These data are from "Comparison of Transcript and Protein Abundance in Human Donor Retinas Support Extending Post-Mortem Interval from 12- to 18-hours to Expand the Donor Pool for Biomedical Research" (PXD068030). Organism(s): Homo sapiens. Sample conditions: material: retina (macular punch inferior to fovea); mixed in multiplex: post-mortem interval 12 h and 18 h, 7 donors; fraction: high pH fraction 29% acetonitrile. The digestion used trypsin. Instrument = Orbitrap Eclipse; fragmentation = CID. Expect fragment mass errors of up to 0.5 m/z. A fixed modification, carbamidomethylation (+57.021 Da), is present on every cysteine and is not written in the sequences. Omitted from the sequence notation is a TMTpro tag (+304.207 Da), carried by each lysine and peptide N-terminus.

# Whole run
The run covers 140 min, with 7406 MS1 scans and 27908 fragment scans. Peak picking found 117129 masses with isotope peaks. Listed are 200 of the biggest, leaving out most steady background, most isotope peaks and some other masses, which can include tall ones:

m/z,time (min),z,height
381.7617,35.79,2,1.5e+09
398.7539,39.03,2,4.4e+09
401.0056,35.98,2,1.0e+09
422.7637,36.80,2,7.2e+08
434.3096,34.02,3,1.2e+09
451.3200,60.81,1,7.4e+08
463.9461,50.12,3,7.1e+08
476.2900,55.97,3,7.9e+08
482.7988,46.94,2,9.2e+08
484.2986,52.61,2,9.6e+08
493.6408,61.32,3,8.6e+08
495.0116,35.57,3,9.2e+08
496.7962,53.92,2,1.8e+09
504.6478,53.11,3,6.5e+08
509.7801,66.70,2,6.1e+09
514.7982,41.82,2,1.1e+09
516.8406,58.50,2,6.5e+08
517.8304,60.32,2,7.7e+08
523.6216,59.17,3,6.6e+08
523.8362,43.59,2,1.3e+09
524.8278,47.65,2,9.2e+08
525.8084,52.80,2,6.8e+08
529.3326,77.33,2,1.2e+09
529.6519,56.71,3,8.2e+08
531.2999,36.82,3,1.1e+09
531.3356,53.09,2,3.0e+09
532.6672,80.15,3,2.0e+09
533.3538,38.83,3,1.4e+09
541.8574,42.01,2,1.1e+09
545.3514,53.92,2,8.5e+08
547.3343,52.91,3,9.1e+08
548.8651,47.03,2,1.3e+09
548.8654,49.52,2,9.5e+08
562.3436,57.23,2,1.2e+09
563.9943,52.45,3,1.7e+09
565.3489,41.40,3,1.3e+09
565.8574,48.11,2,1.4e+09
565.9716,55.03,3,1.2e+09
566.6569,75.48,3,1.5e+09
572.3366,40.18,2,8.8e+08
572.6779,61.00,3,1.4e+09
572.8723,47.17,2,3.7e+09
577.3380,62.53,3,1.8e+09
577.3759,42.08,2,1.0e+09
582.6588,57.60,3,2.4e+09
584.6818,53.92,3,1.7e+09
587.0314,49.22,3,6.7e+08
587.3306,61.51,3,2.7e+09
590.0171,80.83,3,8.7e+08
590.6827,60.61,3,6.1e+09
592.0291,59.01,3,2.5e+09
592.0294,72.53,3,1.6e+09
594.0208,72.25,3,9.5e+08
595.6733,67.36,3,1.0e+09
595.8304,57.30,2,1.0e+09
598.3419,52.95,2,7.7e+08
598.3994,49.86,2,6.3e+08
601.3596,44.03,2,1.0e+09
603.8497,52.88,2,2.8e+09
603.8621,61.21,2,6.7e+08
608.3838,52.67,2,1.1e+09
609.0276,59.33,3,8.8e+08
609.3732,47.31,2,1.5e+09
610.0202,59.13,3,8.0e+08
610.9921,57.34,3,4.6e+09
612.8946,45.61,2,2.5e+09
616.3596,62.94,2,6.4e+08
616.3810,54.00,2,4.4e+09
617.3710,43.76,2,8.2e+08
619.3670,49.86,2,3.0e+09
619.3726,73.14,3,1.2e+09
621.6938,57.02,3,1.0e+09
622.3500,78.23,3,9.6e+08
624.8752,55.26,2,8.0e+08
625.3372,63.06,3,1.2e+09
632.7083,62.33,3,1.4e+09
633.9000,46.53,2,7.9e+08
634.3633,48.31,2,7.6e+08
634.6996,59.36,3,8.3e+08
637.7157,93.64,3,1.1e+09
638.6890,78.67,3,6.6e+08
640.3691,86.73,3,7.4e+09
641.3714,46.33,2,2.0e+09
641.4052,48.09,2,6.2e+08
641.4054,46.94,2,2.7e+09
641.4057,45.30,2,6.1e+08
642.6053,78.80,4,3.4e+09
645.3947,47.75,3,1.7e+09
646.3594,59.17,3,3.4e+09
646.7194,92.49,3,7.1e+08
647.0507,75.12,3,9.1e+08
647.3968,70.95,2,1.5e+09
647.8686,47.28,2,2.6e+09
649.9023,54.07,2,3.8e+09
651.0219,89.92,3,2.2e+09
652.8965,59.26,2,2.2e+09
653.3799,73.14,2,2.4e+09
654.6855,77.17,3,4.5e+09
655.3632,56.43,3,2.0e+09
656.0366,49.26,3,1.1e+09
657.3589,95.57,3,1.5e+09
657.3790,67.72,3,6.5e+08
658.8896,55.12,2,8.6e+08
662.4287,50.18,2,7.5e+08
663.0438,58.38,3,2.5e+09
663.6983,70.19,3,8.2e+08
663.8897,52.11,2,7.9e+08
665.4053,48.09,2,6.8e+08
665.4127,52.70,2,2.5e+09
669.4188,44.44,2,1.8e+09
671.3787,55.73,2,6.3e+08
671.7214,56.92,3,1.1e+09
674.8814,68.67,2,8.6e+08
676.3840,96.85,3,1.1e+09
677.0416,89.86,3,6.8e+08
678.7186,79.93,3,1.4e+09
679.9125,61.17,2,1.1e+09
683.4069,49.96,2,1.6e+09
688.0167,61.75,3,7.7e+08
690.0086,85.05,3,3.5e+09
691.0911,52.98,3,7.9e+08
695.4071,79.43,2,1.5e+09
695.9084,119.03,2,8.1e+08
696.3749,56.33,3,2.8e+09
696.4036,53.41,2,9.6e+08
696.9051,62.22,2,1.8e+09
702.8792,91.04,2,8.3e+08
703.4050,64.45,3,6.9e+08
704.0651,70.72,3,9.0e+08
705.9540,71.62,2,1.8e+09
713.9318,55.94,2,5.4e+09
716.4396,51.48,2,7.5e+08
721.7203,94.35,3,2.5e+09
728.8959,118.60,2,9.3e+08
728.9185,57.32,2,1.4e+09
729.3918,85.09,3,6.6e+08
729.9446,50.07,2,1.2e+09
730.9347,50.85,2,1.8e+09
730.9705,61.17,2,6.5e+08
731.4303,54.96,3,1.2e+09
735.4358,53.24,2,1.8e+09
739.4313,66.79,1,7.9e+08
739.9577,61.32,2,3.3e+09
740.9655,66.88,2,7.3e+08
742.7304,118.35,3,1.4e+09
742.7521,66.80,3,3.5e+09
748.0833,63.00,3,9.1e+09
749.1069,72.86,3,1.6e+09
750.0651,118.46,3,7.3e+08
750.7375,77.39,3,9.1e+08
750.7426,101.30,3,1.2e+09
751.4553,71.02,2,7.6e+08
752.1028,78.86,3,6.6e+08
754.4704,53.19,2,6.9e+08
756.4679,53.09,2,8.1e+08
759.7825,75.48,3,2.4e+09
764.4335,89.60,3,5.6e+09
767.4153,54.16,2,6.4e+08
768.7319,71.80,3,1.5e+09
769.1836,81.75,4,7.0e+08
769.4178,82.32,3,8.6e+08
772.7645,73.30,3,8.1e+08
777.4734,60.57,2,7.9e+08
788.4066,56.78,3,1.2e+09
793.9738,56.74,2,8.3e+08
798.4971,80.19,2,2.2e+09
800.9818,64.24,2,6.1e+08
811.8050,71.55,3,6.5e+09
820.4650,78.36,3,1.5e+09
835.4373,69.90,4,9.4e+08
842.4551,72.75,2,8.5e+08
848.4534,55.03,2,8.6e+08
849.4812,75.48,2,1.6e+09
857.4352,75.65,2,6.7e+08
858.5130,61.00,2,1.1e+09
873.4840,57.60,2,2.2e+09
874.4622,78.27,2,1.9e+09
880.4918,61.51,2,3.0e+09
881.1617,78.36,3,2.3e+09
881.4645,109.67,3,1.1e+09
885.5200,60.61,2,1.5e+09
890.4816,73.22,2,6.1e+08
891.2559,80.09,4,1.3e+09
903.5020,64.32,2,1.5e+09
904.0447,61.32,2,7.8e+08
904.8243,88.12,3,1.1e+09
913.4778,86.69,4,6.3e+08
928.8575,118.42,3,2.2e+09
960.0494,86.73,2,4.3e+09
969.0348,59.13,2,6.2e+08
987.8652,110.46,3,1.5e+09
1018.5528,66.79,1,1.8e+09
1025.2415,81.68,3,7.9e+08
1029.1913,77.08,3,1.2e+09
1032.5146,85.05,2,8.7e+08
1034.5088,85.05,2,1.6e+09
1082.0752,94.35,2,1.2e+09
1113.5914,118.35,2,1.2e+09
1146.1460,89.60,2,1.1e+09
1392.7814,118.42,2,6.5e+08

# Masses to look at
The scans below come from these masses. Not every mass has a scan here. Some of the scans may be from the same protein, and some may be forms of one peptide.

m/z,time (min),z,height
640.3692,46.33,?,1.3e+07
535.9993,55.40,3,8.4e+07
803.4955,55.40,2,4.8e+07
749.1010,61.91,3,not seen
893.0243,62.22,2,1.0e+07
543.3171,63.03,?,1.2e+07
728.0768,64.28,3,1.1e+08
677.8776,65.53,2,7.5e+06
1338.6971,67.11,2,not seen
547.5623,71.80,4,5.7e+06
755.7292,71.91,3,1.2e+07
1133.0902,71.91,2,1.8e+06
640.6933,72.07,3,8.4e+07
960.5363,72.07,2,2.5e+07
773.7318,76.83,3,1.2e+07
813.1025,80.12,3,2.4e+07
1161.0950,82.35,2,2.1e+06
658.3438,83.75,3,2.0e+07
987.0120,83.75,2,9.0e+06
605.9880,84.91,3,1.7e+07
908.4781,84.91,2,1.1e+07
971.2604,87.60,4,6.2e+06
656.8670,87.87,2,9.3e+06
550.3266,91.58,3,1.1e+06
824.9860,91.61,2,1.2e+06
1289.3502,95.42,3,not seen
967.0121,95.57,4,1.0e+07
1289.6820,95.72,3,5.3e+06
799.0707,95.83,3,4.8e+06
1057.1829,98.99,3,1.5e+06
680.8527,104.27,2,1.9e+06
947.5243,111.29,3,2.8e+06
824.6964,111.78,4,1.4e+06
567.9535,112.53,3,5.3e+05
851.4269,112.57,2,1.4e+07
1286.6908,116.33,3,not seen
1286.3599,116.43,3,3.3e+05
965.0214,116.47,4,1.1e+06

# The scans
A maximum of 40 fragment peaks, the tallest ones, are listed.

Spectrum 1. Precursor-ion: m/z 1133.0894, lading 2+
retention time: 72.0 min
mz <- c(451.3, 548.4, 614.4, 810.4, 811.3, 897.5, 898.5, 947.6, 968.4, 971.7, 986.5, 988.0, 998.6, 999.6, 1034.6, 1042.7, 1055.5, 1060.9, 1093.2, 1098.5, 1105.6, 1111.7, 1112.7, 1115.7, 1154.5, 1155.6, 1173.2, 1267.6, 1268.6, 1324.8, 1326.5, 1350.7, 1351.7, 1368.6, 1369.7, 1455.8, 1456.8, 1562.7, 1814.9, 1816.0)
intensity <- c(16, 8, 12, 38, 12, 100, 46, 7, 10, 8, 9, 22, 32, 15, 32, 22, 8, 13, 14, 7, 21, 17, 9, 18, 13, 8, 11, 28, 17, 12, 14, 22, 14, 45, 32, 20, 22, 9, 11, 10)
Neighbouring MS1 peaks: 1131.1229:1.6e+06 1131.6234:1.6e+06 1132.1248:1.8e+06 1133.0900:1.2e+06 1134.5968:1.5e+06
First choice: CETDGTSVLTPWYK
Reliability: firm, 99%
Fragment annotation:
  451.3 y1
  614.4 y2
  810.4 b4
  811.3 b4 isotope
  897.5 y4
  898.5 y4 isotope
  968.4 b6
  998.6 y5
  999.6 y5 isotope
  1055.5 b7
  1111.7 y6
  1112.7 y6 isotope
  1154.5 b8
  1155.6 b8 isotope
  1267.6 b9
  1268.6 b9 isotope
  1350.7 b10-18
  1351.7 b10-18 isotope
  1368.6 b10
  1369.7 b10 isotope
  1455.8 y10
  1456.8 y10 isotope
  1814.9 b13
  1816.0 b13 isotope

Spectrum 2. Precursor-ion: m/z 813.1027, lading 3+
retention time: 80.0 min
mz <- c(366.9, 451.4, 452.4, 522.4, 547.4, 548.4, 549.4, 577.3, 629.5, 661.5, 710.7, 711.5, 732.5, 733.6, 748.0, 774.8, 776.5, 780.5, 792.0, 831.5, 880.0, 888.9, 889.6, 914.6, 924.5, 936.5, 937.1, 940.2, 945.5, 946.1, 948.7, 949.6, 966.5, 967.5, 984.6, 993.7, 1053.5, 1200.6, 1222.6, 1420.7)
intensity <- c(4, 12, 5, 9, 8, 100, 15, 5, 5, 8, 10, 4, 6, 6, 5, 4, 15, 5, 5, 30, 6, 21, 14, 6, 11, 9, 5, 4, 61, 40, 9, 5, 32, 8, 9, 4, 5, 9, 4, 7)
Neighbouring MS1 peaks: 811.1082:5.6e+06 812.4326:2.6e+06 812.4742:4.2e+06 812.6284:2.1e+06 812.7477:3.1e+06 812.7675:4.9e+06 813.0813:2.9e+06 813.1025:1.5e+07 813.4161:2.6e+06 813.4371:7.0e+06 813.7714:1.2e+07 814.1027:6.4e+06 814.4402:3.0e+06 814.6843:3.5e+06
First choice: MQDTSVSFGYQLDLPK
Reliability: firm, 99%
Fragment annotation:
  451.4 y1
  452.4 y1 isotope
  547.4 b2-17
  548.4 y2
  549.4 y2 isotope
  629.5 b9(2+)
  661.5 y3
  710.7 b10(2+)
  774.8 b11(2+)
  776.5 y4
  780.5 b4
  831.5 b12(2+)
  888.9 b13(2+)
  889.6 y5
  936.5 b14-18(2+)
  945.5 b14(2+)
  966.5 b6
  967.5 b6 isotope
  1053.5 b7
  1200.6 b8
  1420.7 b10

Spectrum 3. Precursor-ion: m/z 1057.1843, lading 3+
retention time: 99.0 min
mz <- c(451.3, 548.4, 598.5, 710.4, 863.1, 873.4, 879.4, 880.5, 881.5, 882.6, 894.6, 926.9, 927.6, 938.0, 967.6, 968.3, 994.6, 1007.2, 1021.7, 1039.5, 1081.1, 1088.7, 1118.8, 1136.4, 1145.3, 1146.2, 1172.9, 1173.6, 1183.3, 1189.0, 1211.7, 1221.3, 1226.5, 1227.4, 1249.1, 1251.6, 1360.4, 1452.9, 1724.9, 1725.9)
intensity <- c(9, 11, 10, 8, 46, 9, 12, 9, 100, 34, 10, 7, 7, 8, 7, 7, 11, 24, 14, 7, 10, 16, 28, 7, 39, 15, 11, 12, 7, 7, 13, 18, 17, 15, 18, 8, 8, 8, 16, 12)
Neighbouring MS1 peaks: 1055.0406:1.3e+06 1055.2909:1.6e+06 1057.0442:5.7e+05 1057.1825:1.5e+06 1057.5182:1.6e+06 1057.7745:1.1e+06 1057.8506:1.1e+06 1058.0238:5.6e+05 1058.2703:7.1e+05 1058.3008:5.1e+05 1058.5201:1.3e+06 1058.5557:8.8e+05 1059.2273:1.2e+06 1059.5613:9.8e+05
First choice: ICDADPFQMENVQCYLPDAFK
Reliability: good, 90%
Fragment annotation:
  451.3 y1
  598.5 y2
  863.1 b12(2+)
  879.4 b5
  881.5 y5
  882.6 y5 isotope
  894.6 y12(2+)
  926.9 b13(2+)
  994.6 y6
  1007.2 b14(2+)
  1088.7 b15(2+) or y15-18(2+)
  1145.3 b16(2+)
  1251.6 b8
  1360.4 b20(2+)
  1724.9 b12
  1725.9 b12 isotope

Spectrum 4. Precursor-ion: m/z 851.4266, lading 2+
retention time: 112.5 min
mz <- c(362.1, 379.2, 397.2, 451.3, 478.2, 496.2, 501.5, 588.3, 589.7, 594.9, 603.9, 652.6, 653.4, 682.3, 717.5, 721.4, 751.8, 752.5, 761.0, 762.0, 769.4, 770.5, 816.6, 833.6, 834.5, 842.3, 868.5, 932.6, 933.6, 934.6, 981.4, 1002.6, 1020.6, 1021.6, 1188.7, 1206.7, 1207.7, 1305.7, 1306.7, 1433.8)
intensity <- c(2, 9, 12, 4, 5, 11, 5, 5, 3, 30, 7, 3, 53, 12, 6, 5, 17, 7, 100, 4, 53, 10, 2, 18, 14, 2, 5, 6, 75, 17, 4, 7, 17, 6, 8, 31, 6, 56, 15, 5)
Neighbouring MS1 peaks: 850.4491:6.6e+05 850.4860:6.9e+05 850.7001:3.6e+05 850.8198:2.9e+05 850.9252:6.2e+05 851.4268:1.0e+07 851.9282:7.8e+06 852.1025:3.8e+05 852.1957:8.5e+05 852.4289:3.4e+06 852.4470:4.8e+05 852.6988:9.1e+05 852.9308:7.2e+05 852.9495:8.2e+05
First choice: DDWLVSWVQSY
Reliability: firm, 99%
Fragment annotation:
  379.2 y3-18
  397.2 y3
  478.2 y4-18
  496.2 y4
  682.3 y5
  721.4 b3
  769.4 y6
  770.5 y6 isotope
  816.6 b4-18
  834.5 b4
  868.5 y7
  933.6 b5
  934.6 b5 isotope
  981.4 y8
  1002.6 b6-18
  1020.6 b6
  1021.6 b6 isotope
  1188.7 b7-18
  1206.7 b7
  1207.7 b7 isotope
  1305.7 b8
  1306.7 b8 isotope
  1433.8 b9

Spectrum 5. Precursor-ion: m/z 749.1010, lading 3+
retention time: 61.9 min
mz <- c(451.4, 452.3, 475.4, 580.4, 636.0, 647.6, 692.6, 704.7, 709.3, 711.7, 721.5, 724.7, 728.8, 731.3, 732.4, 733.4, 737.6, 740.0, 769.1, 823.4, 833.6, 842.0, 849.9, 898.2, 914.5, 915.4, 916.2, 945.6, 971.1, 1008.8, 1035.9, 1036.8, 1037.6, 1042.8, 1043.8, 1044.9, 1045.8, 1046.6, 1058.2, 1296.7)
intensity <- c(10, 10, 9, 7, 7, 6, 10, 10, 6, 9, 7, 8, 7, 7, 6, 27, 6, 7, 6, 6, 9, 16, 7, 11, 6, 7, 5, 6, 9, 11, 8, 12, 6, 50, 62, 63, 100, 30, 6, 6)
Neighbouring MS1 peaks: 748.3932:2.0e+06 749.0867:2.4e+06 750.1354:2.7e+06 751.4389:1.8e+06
First choice: LEWELKEEEK
Reliability: good, 90%
Fragment annotation:
  451.4 y1
  580.4 y2
  636.0 y5(2+)
  692.6 y6(2+)
  704.7 b6(2+)
  709.3 y3
  733.4 b3
  769.1 b7(2+)
  833.6 b8(2+)
  849.9 y8(2+)
  898.2 b9(2+)
  914.5 y9(2+)

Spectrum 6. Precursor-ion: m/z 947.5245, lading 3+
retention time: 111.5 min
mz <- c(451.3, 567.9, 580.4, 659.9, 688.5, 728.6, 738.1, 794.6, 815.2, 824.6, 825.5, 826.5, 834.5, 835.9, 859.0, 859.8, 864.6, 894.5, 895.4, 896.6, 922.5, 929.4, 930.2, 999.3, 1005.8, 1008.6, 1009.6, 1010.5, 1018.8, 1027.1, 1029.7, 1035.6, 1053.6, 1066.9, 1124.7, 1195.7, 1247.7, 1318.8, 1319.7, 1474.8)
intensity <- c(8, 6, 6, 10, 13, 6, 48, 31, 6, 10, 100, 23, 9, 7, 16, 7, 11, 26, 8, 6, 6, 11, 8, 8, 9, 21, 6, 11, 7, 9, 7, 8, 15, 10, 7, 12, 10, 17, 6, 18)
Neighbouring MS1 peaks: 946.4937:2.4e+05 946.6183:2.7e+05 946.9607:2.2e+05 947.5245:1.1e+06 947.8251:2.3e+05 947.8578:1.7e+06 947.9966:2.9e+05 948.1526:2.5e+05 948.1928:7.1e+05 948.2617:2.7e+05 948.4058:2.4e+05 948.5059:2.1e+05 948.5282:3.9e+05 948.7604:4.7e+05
First choice: SLESNLEGLAGVLEADLPNYK
Reliability: good, 90%
Fragment annotation:
  451.3 y1
  567.9 b8(2+)
  659.9 b10(2+)
  688.5 b11(2+)
  728.6 y3
  738.1 b12(2+)
  794.6 b13(2+)
  825.5 y4
  826.5 y4 isotope
  859.0 b14(2+)
  894.5 b15(2+)
  1008.6 b17(2+)
  1035.6 y6-18
  1053.6 y6
  1124.7 y7
  1195.7 b20(2+)
  1247.7 b9
  1318.8 b10
  1319.7 b10 isotope
  1474.8 b12

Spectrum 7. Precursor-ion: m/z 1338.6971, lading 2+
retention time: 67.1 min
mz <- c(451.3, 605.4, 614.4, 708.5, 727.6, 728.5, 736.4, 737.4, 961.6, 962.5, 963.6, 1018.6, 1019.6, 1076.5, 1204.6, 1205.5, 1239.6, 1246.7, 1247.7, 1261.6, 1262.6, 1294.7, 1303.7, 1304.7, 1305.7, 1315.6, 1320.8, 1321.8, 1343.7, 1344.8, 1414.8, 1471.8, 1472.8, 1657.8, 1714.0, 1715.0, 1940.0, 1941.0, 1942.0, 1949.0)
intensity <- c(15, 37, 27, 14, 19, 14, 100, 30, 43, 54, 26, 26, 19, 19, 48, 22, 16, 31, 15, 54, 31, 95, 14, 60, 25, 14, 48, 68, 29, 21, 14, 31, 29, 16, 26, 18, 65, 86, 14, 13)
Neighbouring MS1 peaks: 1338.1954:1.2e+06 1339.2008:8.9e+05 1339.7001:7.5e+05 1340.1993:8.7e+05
First choice: ATQMPEGGQGAPPMYQLYK isolated at M+1
Reliability: firm, 99%
Fragment annotation:
  451.3 y1
  605.4 b3
  614.4 y2
  727.6 y3
  736.4 b4
  737.4 b4 isotope
  961.6 y15-18(2+)
  962.5 b6
  963.6 b6 isotope
  1018.6 y5
  1019.6 b7
  1076.5 b8
  1204.6 b9
  1205.5 b9 isotope
  1246.7 y7
  1247.7 y7 isotope
  1261.6 b10
  1262.6 b10 isotope
  1315.6 b11-17
  1343.7 y8
  1344.8 y8 isotope
  1414.8 y9
  1471.8 y10
  1472.8 y10 isotope
  1657.8 b14
  1714.0 y13
  1715.0 y13 isotope
  1940.0 y15
  1941.0 y15 isotope
  1949.0 b16

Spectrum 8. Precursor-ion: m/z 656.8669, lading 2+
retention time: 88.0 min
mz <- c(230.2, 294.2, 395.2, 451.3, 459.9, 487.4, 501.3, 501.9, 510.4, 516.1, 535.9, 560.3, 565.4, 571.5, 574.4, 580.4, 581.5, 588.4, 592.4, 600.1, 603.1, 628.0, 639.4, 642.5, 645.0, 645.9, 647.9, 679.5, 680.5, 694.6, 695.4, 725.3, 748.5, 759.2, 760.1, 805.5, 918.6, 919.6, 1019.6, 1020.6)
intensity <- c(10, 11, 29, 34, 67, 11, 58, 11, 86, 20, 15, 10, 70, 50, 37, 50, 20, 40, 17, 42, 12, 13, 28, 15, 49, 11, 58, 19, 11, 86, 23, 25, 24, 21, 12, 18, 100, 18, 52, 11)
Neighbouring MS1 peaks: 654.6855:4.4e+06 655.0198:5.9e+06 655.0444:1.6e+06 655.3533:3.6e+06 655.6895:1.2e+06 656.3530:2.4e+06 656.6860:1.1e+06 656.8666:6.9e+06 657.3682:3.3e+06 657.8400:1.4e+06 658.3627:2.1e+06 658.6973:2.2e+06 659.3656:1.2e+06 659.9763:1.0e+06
First choice: GIICGLTQF
Reliability: tentative, 50%
Also possible: GILCGLTQF - tentative, 50%
Fragment annotation, assuming the first:
  294.2 y2
  395.2 y3
  560.3 a3
  565.4 y5
  588.4 b3
  647.9 prec-18(2+)
  725.3 y6
  748.5 b4
  805.5 b5
  918.6 b6
  919.6 b6 isotope
  1019.6 b7
  1020.6 b7 isotope

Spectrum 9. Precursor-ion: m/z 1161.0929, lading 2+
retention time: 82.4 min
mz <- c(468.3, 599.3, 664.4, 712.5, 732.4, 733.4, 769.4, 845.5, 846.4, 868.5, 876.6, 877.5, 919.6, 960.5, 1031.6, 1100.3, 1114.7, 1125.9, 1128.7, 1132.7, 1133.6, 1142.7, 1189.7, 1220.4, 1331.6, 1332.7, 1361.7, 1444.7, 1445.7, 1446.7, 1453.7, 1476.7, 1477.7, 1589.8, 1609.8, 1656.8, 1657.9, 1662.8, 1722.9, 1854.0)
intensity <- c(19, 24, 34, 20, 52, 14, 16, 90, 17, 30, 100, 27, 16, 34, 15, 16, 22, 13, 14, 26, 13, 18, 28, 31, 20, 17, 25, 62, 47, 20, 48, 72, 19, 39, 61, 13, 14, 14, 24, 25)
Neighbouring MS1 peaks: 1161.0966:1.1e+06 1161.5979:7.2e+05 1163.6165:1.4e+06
First choice: YMIGVTYGGDDIPLSPYR
Reliability: firm, 99%
Fragment annotation:
  468.3 b1
  599.3 b2
  712.5 b3
  732.4 y6
  733.4 y6 isotope
  769.4 b4
  845.5 y7
  846.4 y7 isotope
  868.5 b5
  960.5 y8
  1114.7 b7-18 or y10-18
  1132.7 b7 or y10
  1189.7 b8 or y11
  1361.7 b10
  1453.7 y13
  1476.7 b11
  1477.7 b11 isotope
  1589.8 b12
  1609.8 y15
  1722.9 y16
  1854.0 y17

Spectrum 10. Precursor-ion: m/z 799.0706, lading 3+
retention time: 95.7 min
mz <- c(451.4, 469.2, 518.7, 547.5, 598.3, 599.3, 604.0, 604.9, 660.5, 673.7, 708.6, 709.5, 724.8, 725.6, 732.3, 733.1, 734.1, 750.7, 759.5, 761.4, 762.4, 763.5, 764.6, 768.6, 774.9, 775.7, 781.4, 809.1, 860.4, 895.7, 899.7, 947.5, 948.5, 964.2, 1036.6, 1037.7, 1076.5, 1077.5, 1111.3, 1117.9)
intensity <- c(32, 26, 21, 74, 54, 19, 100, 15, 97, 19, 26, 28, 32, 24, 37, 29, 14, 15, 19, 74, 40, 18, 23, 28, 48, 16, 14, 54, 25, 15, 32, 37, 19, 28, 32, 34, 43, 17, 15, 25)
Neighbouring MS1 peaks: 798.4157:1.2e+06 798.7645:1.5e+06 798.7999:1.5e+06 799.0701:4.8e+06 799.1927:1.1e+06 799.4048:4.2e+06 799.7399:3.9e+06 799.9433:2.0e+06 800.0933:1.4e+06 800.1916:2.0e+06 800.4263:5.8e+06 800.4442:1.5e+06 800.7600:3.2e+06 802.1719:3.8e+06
First choice: GSCVTQVGLLESVYEM(ox)FR
Reliability: firm, 99%
Fragment annotation:
  469.2 y3
  598.3 y4
  599.3 y4 isotope
  604.0 b9(2+)
  660.5 b10(2+)
  724.8 b11(2+)
  759.5 b12-18(2+)
  761.4 y5
  762.4 y5 isotope
  768.6 b12(2+)
  781.4 a5
  809.1 b13-18(2+)
  860.4 y6
  899.7 b14(2+)
  947.5 y7
  948.5 y7 isotope
  964.2 b15(2+)
  1036.6 b7
  1037.7 b16(2+)
  1076.5 y8
  1077.5 y8 isotope
  1111.3 b17(2+)

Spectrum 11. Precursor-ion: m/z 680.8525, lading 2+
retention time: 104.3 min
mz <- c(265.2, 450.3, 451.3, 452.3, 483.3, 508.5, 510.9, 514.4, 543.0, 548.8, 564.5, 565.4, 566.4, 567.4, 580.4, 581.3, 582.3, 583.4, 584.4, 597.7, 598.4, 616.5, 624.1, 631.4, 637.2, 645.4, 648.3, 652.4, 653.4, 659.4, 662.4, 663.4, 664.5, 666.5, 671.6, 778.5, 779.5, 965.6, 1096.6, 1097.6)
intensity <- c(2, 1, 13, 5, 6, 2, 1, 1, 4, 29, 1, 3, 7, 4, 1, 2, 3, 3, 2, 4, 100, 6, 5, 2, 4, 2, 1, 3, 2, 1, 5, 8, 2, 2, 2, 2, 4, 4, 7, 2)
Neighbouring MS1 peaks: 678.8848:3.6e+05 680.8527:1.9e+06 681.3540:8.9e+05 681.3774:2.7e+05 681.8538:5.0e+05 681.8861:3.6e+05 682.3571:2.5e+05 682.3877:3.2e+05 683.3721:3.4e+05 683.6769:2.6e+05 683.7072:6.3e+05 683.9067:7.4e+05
First choice: FMPVEGMVF
Reliability: good, 85%
Fragment annotation:
  265.2 y2
  452.3 b1
  548.8 b7(2+)
  565.4 b2-18
  566.4 b2-17
  582.3 y5
  583.4 b2
  652.4 a3
  662.4 b3-18
  779.5 b4
  965.6 b6
  1096.6 b7
  1097.6 b7 isotope

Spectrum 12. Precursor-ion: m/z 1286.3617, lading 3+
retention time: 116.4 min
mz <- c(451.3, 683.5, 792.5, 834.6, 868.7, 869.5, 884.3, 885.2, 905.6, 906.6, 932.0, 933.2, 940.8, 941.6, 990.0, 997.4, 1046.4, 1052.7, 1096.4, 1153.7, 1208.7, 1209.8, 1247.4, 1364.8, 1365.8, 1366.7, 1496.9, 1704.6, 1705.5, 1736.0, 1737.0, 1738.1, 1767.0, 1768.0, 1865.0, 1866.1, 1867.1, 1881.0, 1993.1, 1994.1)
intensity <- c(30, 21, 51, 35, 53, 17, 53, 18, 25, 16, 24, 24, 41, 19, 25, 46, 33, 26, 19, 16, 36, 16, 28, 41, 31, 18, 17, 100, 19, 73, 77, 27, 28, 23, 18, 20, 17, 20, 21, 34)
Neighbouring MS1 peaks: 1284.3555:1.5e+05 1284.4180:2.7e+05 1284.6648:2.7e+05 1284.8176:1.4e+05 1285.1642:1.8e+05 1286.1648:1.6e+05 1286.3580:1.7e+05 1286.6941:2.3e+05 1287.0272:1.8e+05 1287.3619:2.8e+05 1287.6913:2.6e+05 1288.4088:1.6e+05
First choice: TSLLDNM(ox)IGVGDMVLLEPLNEETFINNLK
Reliability: good, 85%
Also possible: TSLLDNMIGVGDM(ox)VLLEPLNEETFINNLK - speculative, 5%
Fragment annotation, assuming the first:
  451.3 y1
  792.5 y4
  834.6 b5 or b13(2+)
  868.7 y12(2+)
  884.3 b14(2+)
  905.6 y5
  906.6 y5 isotope
  933.2 y13(2+)
  940.8 b15(2+)
  990.0 y14(2+)
  997.4 b16(2+)
  1046.4 y15(2+)
  1052.7 y6
  1153.7 y7
  1208.7 b8
  1209.8 b8 isotope
  1247.4 y19(2+)
  1364.8 b10
  1365.8 b10 isotope
  1736.0 y12
  1737.0 y12 isotope
  1767.0 b14
  1768.0 b14 isotope
  1865.0 y13
  1866.1 y13 isotope
  1993.1 b16

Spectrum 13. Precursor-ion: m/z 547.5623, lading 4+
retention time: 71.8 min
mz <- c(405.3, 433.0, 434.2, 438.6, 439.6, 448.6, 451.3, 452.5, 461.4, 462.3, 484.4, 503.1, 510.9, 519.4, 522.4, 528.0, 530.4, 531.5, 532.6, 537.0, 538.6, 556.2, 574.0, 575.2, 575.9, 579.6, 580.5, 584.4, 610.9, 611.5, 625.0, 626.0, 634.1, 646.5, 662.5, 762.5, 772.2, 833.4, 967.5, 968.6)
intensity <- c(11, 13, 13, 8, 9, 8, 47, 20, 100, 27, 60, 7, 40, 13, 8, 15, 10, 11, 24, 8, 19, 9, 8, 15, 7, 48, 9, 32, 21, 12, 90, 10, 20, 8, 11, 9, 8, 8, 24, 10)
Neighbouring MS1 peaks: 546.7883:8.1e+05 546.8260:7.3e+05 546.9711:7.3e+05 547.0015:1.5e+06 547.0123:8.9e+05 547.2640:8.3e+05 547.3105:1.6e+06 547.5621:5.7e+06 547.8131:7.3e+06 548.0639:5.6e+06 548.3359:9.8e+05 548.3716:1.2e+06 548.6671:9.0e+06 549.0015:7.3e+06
First choice: TLDFDALSVGQ(deam)RGAK
Reliability: fair, 75%
Also possible: TLDFDALSVGQR(cit)GAK - speculative, 10%
Fragment annotation, assuming the first:
  433.0 y5(2+)
  451.3 y1
  461.4 y6(2+)
  484.4 b6(2+)
  510.9 y7(2+)
  519.4 b2
  522.4 y2
  584.4 b8(2+)
  610.9 y9(2+)
  625.0 b9-18(2+)
  634.1 b9(2+)
  646.5 y10(2+)
  662.5 b10(2+)
  833.4 b13(2+)
  967.5 b6
  968.6 b6 isotope

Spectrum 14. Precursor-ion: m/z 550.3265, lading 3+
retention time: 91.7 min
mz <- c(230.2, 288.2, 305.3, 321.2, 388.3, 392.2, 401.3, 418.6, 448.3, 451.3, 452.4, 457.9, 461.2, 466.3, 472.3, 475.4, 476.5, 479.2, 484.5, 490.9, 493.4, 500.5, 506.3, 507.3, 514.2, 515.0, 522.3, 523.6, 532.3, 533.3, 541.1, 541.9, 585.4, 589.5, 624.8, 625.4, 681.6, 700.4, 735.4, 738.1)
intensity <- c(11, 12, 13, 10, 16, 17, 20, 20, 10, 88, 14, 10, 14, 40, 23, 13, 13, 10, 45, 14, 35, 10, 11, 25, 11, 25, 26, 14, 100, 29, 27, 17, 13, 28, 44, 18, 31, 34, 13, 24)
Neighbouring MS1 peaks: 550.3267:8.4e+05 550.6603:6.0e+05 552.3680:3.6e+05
First choice: VEAMTLDLALLR
Reliability: firm, 99%
Fragment annotation:
  288.2 y2
  401.3 y3
  457.9 y8(2+)
  466.3 b6-18(2+)
  472.3 y4
  475.4 b6(2+)
  523.6 y9(2+) or b7-18(2+)
  585.4 y5
  589.5 b8(2+)
  624.8 b9(2+)
  681.6 b10(2+)
  700.4 y6
  735.4 b4
  738.1 b11(2+)

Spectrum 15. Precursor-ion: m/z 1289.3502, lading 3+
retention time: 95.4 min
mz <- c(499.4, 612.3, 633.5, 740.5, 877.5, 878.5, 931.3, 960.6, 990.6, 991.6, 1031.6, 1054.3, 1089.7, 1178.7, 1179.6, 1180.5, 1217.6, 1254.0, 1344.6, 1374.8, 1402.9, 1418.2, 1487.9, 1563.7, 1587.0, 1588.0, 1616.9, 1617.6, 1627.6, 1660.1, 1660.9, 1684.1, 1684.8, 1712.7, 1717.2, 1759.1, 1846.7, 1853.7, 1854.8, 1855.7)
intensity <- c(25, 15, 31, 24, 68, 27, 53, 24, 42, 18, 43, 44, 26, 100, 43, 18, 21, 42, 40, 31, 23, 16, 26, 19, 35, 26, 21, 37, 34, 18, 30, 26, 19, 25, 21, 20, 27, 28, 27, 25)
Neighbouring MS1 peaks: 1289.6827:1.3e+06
First choice: QLSPTEAFPVLVGDMDNSGSLNAQVIHQLGPGLR isolated at M+1
Reliability: good, 90%
Also possible: QLSPTEAFPVLVGDMDN(deam)SGSLNAQVIHQLGPGLR - speculative, 5%
Fragment annotation, assuming the first:
  499.4 y5
  612.3 y6
  633.5 b3
  740.5 y7
  877.5 y8
  878.5 y8 isotope
  931.3 y18(2+)
  960.6 b6
  990.6 y9
  991.6 y9 isotope
  1031.6 b7
  1054.3 y20(2+)
  1089.7 y10
  1178.7 b8
  1179.6 b8 isotope
  1217.6 y11
  1344.6 y26(2+)
  1374.8 b10
  1402.9 y13
  1418.2 y27(2+)
  1487.9 b11
  1563.7 b27(2+)
  1587.0 b12
  1588.0 b12 isotope
  1616.9 y31(2+)
  1627.6 b28(2+)
  1660.1 y16 or y32(2+)
  1684.1 b29(2+)
  1712.7 b30(2+)
  1717.2 y33(2+)
  1759.1 b14

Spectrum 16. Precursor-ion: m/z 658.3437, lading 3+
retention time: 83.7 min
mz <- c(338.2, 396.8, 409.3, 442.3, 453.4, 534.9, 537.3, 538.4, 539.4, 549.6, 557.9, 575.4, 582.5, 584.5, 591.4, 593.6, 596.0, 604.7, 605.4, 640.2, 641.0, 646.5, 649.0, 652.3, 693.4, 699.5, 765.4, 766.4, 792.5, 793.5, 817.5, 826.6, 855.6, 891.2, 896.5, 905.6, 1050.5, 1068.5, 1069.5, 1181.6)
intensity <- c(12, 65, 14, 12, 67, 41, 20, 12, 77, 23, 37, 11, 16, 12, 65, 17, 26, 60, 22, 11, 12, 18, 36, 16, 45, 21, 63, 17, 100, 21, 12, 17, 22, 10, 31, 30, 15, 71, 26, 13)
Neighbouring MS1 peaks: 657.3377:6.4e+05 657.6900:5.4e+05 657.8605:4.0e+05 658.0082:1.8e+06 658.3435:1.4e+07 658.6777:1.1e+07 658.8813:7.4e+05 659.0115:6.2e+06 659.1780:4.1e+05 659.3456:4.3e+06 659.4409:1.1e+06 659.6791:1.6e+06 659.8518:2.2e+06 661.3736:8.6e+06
First choice: MVSAVLN(deam)GMLDQSFR
Reliability: good, 95%
Fragment annotation:
  396.8 b5(2+)
  409.3 y3
  453.4 b6(2+)
  534.9 y9(2+)
  537.3 y4
  539.4 b8(2+)
  582.5 y10-18(2+)
  591.4 y10(2+)
  596.0 b9-18(2+)
  604.7 b9(2+)
  641.0 y11(2+)
  652.3 y5
  693.4 b4
  765.4 y6
  766.4 y6 isotope
  792.5 b5
  793.5 b5 isotope
  817.5 b13-18(2+)
  826.6 b13(2+)
  891.2 b14-18(2+)
  896.5 y7
  905.6 b6
  1050.5 y9-18
  1068.5 y9
  1069.5 y9 isotope
  1181.6 y10

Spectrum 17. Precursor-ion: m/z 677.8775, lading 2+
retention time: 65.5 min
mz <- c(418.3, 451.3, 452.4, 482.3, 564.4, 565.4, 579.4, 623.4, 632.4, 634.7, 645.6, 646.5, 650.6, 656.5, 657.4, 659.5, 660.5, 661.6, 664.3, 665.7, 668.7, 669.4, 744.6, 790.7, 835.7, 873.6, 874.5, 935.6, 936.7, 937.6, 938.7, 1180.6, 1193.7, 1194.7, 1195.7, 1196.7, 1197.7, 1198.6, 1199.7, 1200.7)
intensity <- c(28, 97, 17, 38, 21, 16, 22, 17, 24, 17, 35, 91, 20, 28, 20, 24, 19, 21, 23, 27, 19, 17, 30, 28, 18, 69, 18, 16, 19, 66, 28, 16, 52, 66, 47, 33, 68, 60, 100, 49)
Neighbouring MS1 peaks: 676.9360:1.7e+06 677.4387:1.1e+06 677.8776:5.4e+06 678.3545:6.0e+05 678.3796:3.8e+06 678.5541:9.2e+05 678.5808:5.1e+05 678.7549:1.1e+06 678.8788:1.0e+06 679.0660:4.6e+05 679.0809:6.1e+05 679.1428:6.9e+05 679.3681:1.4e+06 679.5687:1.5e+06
First choice: INLVEFCR
Reliability: firm, 98%
Fragment annotation:
  418.3 b1
  482.3 y3
  645.6 b3
  744.6 b4
  873.6 b5
  874.5 b5 isotope
  937.6 y7
  938.7 y7 isotope
  1180.6 b7

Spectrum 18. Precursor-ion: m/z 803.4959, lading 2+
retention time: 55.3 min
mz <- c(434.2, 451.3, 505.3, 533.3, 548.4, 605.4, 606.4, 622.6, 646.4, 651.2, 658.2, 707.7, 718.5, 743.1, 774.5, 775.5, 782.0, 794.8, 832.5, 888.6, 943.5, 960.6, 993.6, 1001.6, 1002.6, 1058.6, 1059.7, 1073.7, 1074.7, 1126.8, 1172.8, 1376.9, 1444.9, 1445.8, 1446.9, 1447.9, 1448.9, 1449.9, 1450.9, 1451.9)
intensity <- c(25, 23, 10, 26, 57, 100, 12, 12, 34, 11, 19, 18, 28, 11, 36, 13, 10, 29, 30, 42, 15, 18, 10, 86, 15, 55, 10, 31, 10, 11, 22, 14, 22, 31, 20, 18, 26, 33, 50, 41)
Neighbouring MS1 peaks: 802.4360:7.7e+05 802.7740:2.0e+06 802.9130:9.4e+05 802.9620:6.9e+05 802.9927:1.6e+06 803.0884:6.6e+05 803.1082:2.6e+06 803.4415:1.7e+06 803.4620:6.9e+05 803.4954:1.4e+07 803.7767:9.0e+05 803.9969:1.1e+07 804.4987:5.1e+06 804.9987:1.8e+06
First choice: EVLQNLGPK
Reliability: firm, 99%
Fragment annotation:
  434.2 b1
  451.3 y1
  505.3 a2
  533.3 b2
  548.4 y2
  605.4 y3
  606.4 y3 isotope
  646.4 b3
  718.5 y4
  774.5 b4
  775.5 b4 isotope
  794.8 prec-18(2+)
  832.5 y5
  888.6 b5
  943.5 y6-17
  960.6 y6
  1001.6 b6
  1002.6 b6 isotope
  1058.6 b7
  1059.7 b7 isotope
  1073.7 y7
  1074.7 y7 isotope
  1172.8 y8

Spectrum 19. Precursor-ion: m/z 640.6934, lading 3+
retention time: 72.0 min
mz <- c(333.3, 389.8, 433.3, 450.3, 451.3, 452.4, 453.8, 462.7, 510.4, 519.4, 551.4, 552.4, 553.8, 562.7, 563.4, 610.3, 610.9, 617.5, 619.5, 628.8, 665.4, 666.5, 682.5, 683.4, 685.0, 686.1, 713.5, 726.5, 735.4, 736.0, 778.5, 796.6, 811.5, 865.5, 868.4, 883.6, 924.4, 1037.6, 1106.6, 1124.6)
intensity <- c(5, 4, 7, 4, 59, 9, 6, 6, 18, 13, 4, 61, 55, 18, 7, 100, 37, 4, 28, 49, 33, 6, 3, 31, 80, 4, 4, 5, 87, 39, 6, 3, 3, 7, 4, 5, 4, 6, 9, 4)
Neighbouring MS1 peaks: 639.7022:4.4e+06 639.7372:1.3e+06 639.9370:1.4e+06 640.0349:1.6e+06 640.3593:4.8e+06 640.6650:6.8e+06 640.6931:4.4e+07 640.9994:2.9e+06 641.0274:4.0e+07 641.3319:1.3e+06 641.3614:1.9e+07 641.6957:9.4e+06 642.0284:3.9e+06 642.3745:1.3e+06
First choice: YPEETLSLMTK
Reliability: firm, 99%
Fragment annotation:
  451.3 y1
  452.4 y1 isotope
  453.8 b5-18(2+)
  462.7 b5(2+)
  510.4 b6-18(2+)
  519.4 b6(2+)
  552.4 y2
  553.8 b7-18(2+)
  562.7 b7(2+)
  610.3 b8-18(2+)
  619.5 b8(2+)
  683.4 y3
  685.0 b9(2+)
  726.5 b10-18(2+)
  735.4 b10(2+)
  778.5 y4-18
  796.6 y4
  865.5 y5-18
  883.6 y5
  924.4 b5
  1037.6 b6
  1106.6 b7-18
  1124.6 b7

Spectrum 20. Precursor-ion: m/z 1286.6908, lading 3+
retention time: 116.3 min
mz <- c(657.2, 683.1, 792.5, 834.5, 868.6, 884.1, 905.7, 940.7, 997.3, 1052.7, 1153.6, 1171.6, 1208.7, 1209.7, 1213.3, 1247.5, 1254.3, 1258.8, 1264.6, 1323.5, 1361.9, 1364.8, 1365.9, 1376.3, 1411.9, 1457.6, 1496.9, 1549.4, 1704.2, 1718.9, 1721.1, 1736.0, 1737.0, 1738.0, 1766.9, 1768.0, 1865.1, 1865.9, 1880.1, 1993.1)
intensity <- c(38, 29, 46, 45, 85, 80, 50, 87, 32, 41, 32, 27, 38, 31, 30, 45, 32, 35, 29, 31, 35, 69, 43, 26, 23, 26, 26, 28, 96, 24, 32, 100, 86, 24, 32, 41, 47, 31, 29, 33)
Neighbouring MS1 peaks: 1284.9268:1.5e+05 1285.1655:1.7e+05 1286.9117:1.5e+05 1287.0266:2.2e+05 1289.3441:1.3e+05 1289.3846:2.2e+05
First choice: TSLLDNM(ox)IGVGDMVLLEPLNEETFINNLK isolated at M+1
Reliability: fair, 75%
Also possible: TSLLDNM(ox)IGVGDMVLLEPLN(deam)EETFINNLK - speculative, 5%
Fragment annotation, assuming the first:
  683.1 b10(2+)
  792.5 y4
  834.5 b5
  868.6 y12(2+)
  884.1 b14(2+)
  905.7 y5
  940.7 b15(2+)
  997.3 b16(2+)
  1052.7 y6
  1153.6 y7
  1208.7 b8
  1209.7 b8 isotope
  1247.5 y19(2+)
  1264.6 y8-18
  1364.8 b10
  1365.9 b10 isotope
  1411.9 y9
  1704.2 b28(2+)
  1718.9 y12-17
  1736.0 y12
  1737.0 y12 isotope
  1766.9 b14
  1768.0 b14 isotope
  1865.1 y13
  1865.9 y13 isotope
  1880.1 b15
  1993.1 b16

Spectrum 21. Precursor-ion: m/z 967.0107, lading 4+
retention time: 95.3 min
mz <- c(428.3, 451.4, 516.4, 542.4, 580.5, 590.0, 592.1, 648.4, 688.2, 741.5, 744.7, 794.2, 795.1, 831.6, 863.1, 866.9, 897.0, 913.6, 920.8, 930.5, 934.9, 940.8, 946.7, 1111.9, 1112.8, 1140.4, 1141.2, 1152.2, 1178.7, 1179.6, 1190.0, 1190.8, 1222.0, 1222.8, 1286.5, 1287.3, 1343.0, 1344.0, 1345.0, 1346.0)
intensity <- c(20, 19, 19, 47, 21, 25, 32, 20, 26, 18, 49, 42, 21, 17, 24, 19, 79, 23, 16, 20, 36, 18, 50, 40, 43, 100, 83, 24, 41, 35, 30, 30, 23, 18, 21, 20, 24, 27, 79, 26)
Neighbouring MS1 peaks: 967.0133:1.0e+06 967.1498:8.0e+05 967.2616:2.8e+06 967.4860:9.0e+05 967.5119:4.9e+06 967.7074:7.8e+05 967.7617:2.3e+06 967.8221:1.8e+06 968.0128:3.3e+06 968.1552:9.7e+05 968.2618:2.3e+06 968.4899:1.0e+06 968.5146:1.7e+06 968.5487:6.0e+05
First choice: QLSPTEAFPVLVGDMDNSGSLNAQVIHQLGPGLR
Reliability: tentative, 60%
Fragment annotation:
  516.4 b7(2+)
  590.0 b8(2+)
  688.2 b10(2+)
  741.5 y21(3+)
  831.6 b5
  1111.9 y21(2+)
  1140.4 y22(2+)
  1178.7 b8
  1179.6 b8 isotope
  1190.0 y23(2+)
  1344.0 y26(2+)

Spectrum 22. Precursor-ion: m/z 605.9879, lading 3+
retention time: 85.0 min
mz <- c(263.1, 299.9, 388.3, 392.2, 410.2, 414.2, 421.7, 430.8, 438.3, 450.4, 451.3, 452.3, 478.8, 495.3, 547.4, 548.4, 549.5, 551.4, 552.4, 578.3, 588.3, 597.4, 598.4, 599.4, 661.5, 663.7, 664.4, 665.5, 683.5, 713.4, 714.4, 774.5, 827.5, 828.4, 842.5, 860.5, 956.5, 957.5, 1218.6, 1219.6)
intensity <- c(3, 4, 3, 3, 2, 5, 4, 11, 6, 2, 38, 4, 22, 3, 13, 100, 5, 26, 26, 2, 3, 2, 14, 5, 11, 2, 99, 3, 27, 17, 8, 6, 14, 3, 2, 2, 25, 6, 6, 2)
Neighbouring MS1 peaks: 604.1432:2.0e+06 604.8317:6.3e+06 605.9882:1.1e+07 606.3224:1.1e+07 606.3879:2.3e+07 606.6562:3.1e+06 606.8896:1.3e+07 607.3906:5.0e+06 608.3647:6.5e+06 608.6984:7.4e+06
First choice: YMDIEFDFK
Reliability: firm, 99%
Fragment annotation:
  299.9 y2(2+)
  414.2 b4(2+)
  421.7 y4-18(2+)
  430.8 y4(2+)
  451.3 y1
  452.3 y1 isotope
  478.8 b5(2+)
  495.3 y5(2+)
  598.4 y2
  683.5 b8(2+)
  713.4 y3
  827.5 b4
  828.4 b4 isotope
  842.5 y4-18
  860.5 y4
  956.5 b5
  957.5 b5 isotope
  1218.6 b7
  1219.6 b7 isotope

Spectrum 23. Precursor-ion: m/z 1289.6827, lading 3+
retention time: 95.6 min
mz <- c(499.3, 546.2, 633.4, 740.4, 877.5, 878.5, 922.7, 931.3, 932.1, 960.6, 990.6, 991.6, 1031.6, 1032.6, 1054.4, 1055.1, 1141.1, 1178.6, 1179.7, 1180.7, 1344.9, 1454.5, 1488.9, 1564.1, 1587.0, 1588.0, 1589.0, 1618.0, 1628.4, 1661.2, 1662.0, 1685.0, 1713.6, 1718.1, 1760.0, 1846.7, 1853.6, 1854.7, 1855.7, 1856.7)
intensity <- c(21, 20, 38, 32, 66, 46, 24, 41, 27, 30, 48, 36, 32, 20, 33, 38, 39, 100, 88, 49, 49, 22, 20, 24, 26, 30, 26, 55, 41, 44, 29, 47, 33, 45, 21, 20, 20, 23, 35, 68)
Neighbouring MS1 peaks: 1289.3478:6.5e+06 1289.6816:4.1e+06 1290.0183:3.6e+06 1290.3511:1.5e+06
First choice: QLSPTEAFPVLVGDMDNSGSLNAQVIHQLGPGLR isolated at M+2
Reliability: good, 85%
Fragment annotation:
  499.3 y5
  546.2 b2
  633.4 b3
  740.4 y7
  877.5 y8
  878.5 y8 isotope
  931.3 y18(2+)
  960.6 b6
  990.6 y9
  991.6 y9 isotope
  1031.6 b7
  1032.6 b7 isotope
  1054.4 y20(2+)
  1178.6 b8
  1179.7 b8 isotope
  1587.0 b12
  1588.0 b12 isotope

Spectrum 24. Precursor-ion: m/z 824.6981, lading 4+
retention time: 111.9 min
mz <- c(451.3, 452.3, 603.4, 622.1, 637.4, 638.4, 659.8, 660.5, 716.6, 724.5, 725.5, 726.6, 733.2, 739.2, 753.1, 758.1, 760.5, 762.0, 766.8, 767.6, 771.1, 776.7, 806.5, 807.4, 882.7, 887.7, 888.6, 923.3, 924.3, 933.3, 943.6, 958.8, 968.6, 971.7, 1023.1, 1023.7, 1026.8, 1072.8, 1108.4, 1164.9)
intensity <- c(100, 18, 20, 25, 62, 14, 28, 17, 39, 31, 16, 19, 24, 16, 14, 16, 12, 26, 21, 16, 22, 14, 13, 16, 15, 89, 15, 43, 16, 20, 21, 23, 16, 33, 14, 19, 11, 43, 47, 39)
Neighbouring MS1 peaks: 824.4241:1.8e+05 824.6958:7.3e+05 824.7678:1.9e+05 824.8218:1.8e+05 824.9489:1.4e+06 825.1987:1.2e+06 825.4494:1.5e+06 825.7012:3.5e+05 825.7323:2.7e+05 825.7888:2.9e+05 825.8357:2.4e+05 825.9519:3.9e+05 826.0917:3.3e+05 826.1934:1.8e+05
First choice: TQAQQTQDLLTQLAAEVAIDESWK
Reliability: good, 90%
Fragment annotation:
  451.3 y1
  452.3 y1 isotope
  637.4 y2
  638.4 y2 isotope
  724.5 y3
  725.5 y3 isotope
  726.6 y10(2+)
  762.0 y11(2+)
  882.7 y13(2+)
  887.7 b13(2+)
  923.3 b14(2+)
  933.3 y14(2+)
  958.8 b15(2+)
  968.6 y5
  1023.1 b16(2+)
  1072.8 b17(2+)
  1108.4 b18(2+)
  1164.9 b19(2+)

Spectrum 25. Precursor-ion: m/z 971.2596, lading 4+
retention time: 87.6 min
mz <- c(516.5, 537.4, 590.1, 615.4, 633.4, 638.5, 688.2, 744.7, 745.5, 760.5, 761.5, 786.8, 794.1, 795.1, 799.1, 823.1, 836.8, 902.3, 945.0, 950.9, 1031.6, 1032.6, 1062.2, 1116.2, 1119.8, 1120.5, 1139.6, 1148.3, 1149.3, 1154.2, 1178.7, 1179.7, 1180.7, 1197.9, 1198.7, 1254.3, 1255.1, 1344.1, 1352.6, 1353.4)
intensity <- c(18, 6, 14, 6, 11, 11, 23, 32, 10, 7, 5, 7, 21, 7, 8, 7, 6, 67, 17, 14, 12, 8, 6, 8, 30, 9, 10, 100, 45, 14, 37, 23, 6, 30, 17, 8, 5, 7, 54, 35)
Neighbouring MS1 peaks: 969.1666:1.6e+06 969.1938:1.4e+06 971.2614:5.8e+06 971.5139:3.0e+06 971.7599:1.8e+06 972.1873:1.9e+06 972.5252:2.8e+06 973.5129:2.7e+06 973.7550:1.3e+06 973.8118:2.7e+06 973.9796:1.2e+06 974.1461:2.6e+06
First choice: QLSPTEAFPVLVGDM(ox)DNSGSLNAQVIHQLGPGLR isolated at M+1
Reliability: speculative, 35%
Also possible: QLSPTEAFPVLVGDM(ox)DN(deam)SGSLNAQVIHQLGPGLR - speculative, 5%; QLSPTEAFPVLVGDM(ox)DNSGSLN(deam)AQVIHQLGPGLR - speculative, 5%
Fragment annotation, assuming the first:
  516.5 b7(2+)
  590.1 b8(2+)
  633.4 b3
  638.5 b9(2+)
  688.2 b10(2+)
  744.7 b11(2+)
  794.1 b12(2+)
  799.1 y23(3+)
  836.8 y24(3+)
  902.3 y26(3+)
  950.9 y27(3+)
  1031.6 b7
  1032.6 b7 isotope
  1062.2 y20(2+)
  1119.8 y21(2+)
  1148.3 y22(2+)
  1178.7 b8
  1179.7 b8 isotope
  1197.9 y23(2+)
  1254.3 y24(2+)
  1352.6 y26(2+)

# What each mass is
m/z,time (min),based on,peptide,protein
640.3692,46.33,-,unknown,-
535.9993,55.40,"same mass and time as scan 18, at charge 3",EVLQNLGPK,DPYSL3
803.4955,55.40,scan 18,EVLQNLGPK,DPYSL3
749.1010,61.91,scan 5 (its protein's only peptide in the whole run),LEWELKEEEK,SYF2 (rests on one peptide)
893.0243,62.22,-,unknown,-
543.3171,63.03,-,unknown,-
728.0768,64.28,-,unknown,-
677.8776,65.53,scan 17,INLVEFCR,PRKDC
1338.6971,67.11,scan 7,ATQMPEGGQGAPPMYQLYK isolated at M+1,PRKDC
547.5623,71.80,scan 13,TLDFDALSVGQ(deam)RGAK (site uncertain),DPYSL3
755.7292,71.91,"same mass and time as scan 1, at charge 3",CETDGTSVLTPWYK,NCBP1
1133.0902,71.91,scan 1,CETDGTSVLTPWYK,NCBP1
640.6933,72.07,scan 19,YPEETLSLMTK,PRKDC
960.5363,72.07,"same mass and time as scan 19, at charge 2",YPEETLSLMTK,PRKDC
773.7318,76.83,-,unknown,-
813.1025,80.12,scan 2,MQDTSVSFGYQLDLPK,TOMM40
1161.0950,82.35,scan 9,YMIGVTYGGDDIPLSPYR,FLNB
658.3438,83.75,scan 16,MVSAVLN(deam)GMLDQSFR,PRKDC
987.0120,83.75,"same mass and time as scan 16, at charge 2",MVSAVLN(deam)GMLDQSFR,PRKDC
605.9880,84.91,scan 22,YMDIEFDFK,MYO1B (or a close relative)
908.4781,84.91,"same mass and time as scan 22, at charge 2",YMDIEFDFK,MYO1B (or a close relative)
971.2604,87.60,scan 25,QLSPTEAFPVLVGDM(ox)DNSGSLNAQVIHQLGPGLR isolated at M+1 (only a guess),"TOMM40, if the peptide is right"
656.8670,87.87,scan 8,GIICGLTQF (I or L uncertain),GK3 (or a close relative)
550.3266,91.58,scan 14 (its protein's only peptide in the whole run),VEAMTLDLALLR,WWOX (rests on one peptide)
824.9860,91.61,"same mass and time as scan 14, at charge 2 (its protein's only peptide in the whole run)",VEAMTLDLALLR,WWOX (rests on one peptide)
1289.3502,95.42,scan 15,QLSPTEAFPVLVGDMDNSGSLNAQVIHQLGPGLR isolated at M+1,TOMM40
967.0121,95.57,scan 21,QLSPTEAFPVLVGDMDNSGSLNAQVIHQLGPGLR (uncertain),"TOMM40, if the peptide is right"
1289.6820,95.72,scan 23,QLSPTEAFPVLVGDMDNSGSLNAQVIHQLGPGLR isolated at M+2,TOMM40
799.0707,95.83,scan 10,GSCVTQVGLLESVYEM(ox)FR,PRKDC
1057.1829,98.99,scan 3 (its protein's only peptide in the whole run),ICDADPFQMENVQCYLPDAFK,ADGRL1 (rests on one peptide)
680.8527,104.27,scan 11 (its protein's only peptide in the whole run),FMPVEGMVF,TES (rests on one peptide)
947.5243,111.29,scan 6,SLESNLEGLAGVLEADLPNYK,NCBP1
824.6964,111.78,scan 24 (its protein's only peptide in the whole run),TQAQQTQDLLTQLAAEVAIDESWK,ZFYVE19 (rests on one peptide)
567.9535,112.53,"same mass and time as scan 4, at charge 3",DDWLVSWVQSY,PRKDC
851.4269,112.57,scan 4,DDWLVSWVQSY,PRKDC
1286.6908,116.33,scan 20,TSLLDNM(ox)IGVGDMVLLEPLNEETFINNLK isolated at M+1 (uncertain),MYO1B
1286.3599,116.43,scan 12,TSLLDNM(ox)IGVGDMVLLEPLNEETFINNLK (site uncertain),MYO1B
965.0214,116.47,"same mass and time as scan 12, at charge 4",TSLLDNM(ox)IGVGDMVLLEPLNEETFINNLK (site uncertain),MYO1B

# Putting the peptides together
- Scans 1 and 6: 2 peptides of Nuclear cap-binding protein subunit 1 (NCBP1, Q09161). These scans cover residues 45-65 and 728-741 of its 790 residues.
- Scans 2, 15 and 23: 2 peptides of Mitochondrial import receptor subunit TOM40 homolog (TOMM40, O96008). These scans cover residues 140-173 and 294-309 of its 361 residues. Scans 21 and 25 may belong here too.
- Scans 4, 7, 10, 16, 17 and 19: 6 peptides of DNA-dependent protein kinase catalytic subunit (PRKDC, P78527). These scans cover residues 624-631, 945-963, 1592-1606, 1789-1806, 3270-3280 and 3475-3485 of its 4128 residues.
- Scans 12, 20 and 22: 2 peptides of Unconventional myosin-Ib (MYO1B, O43795). These scans cover residues 8-36 and 169-177 of its 1136 residues. 1 of the peptides could also come from a close relative.
- Scans 13 and 18: 2 peptides of Isoform LCRMP-4 of Dihydropyrimidinase-related protein 3 (DPYSL3, Q14195-2). These scans cover residues 49-63 and 117-125 of its 684 residues.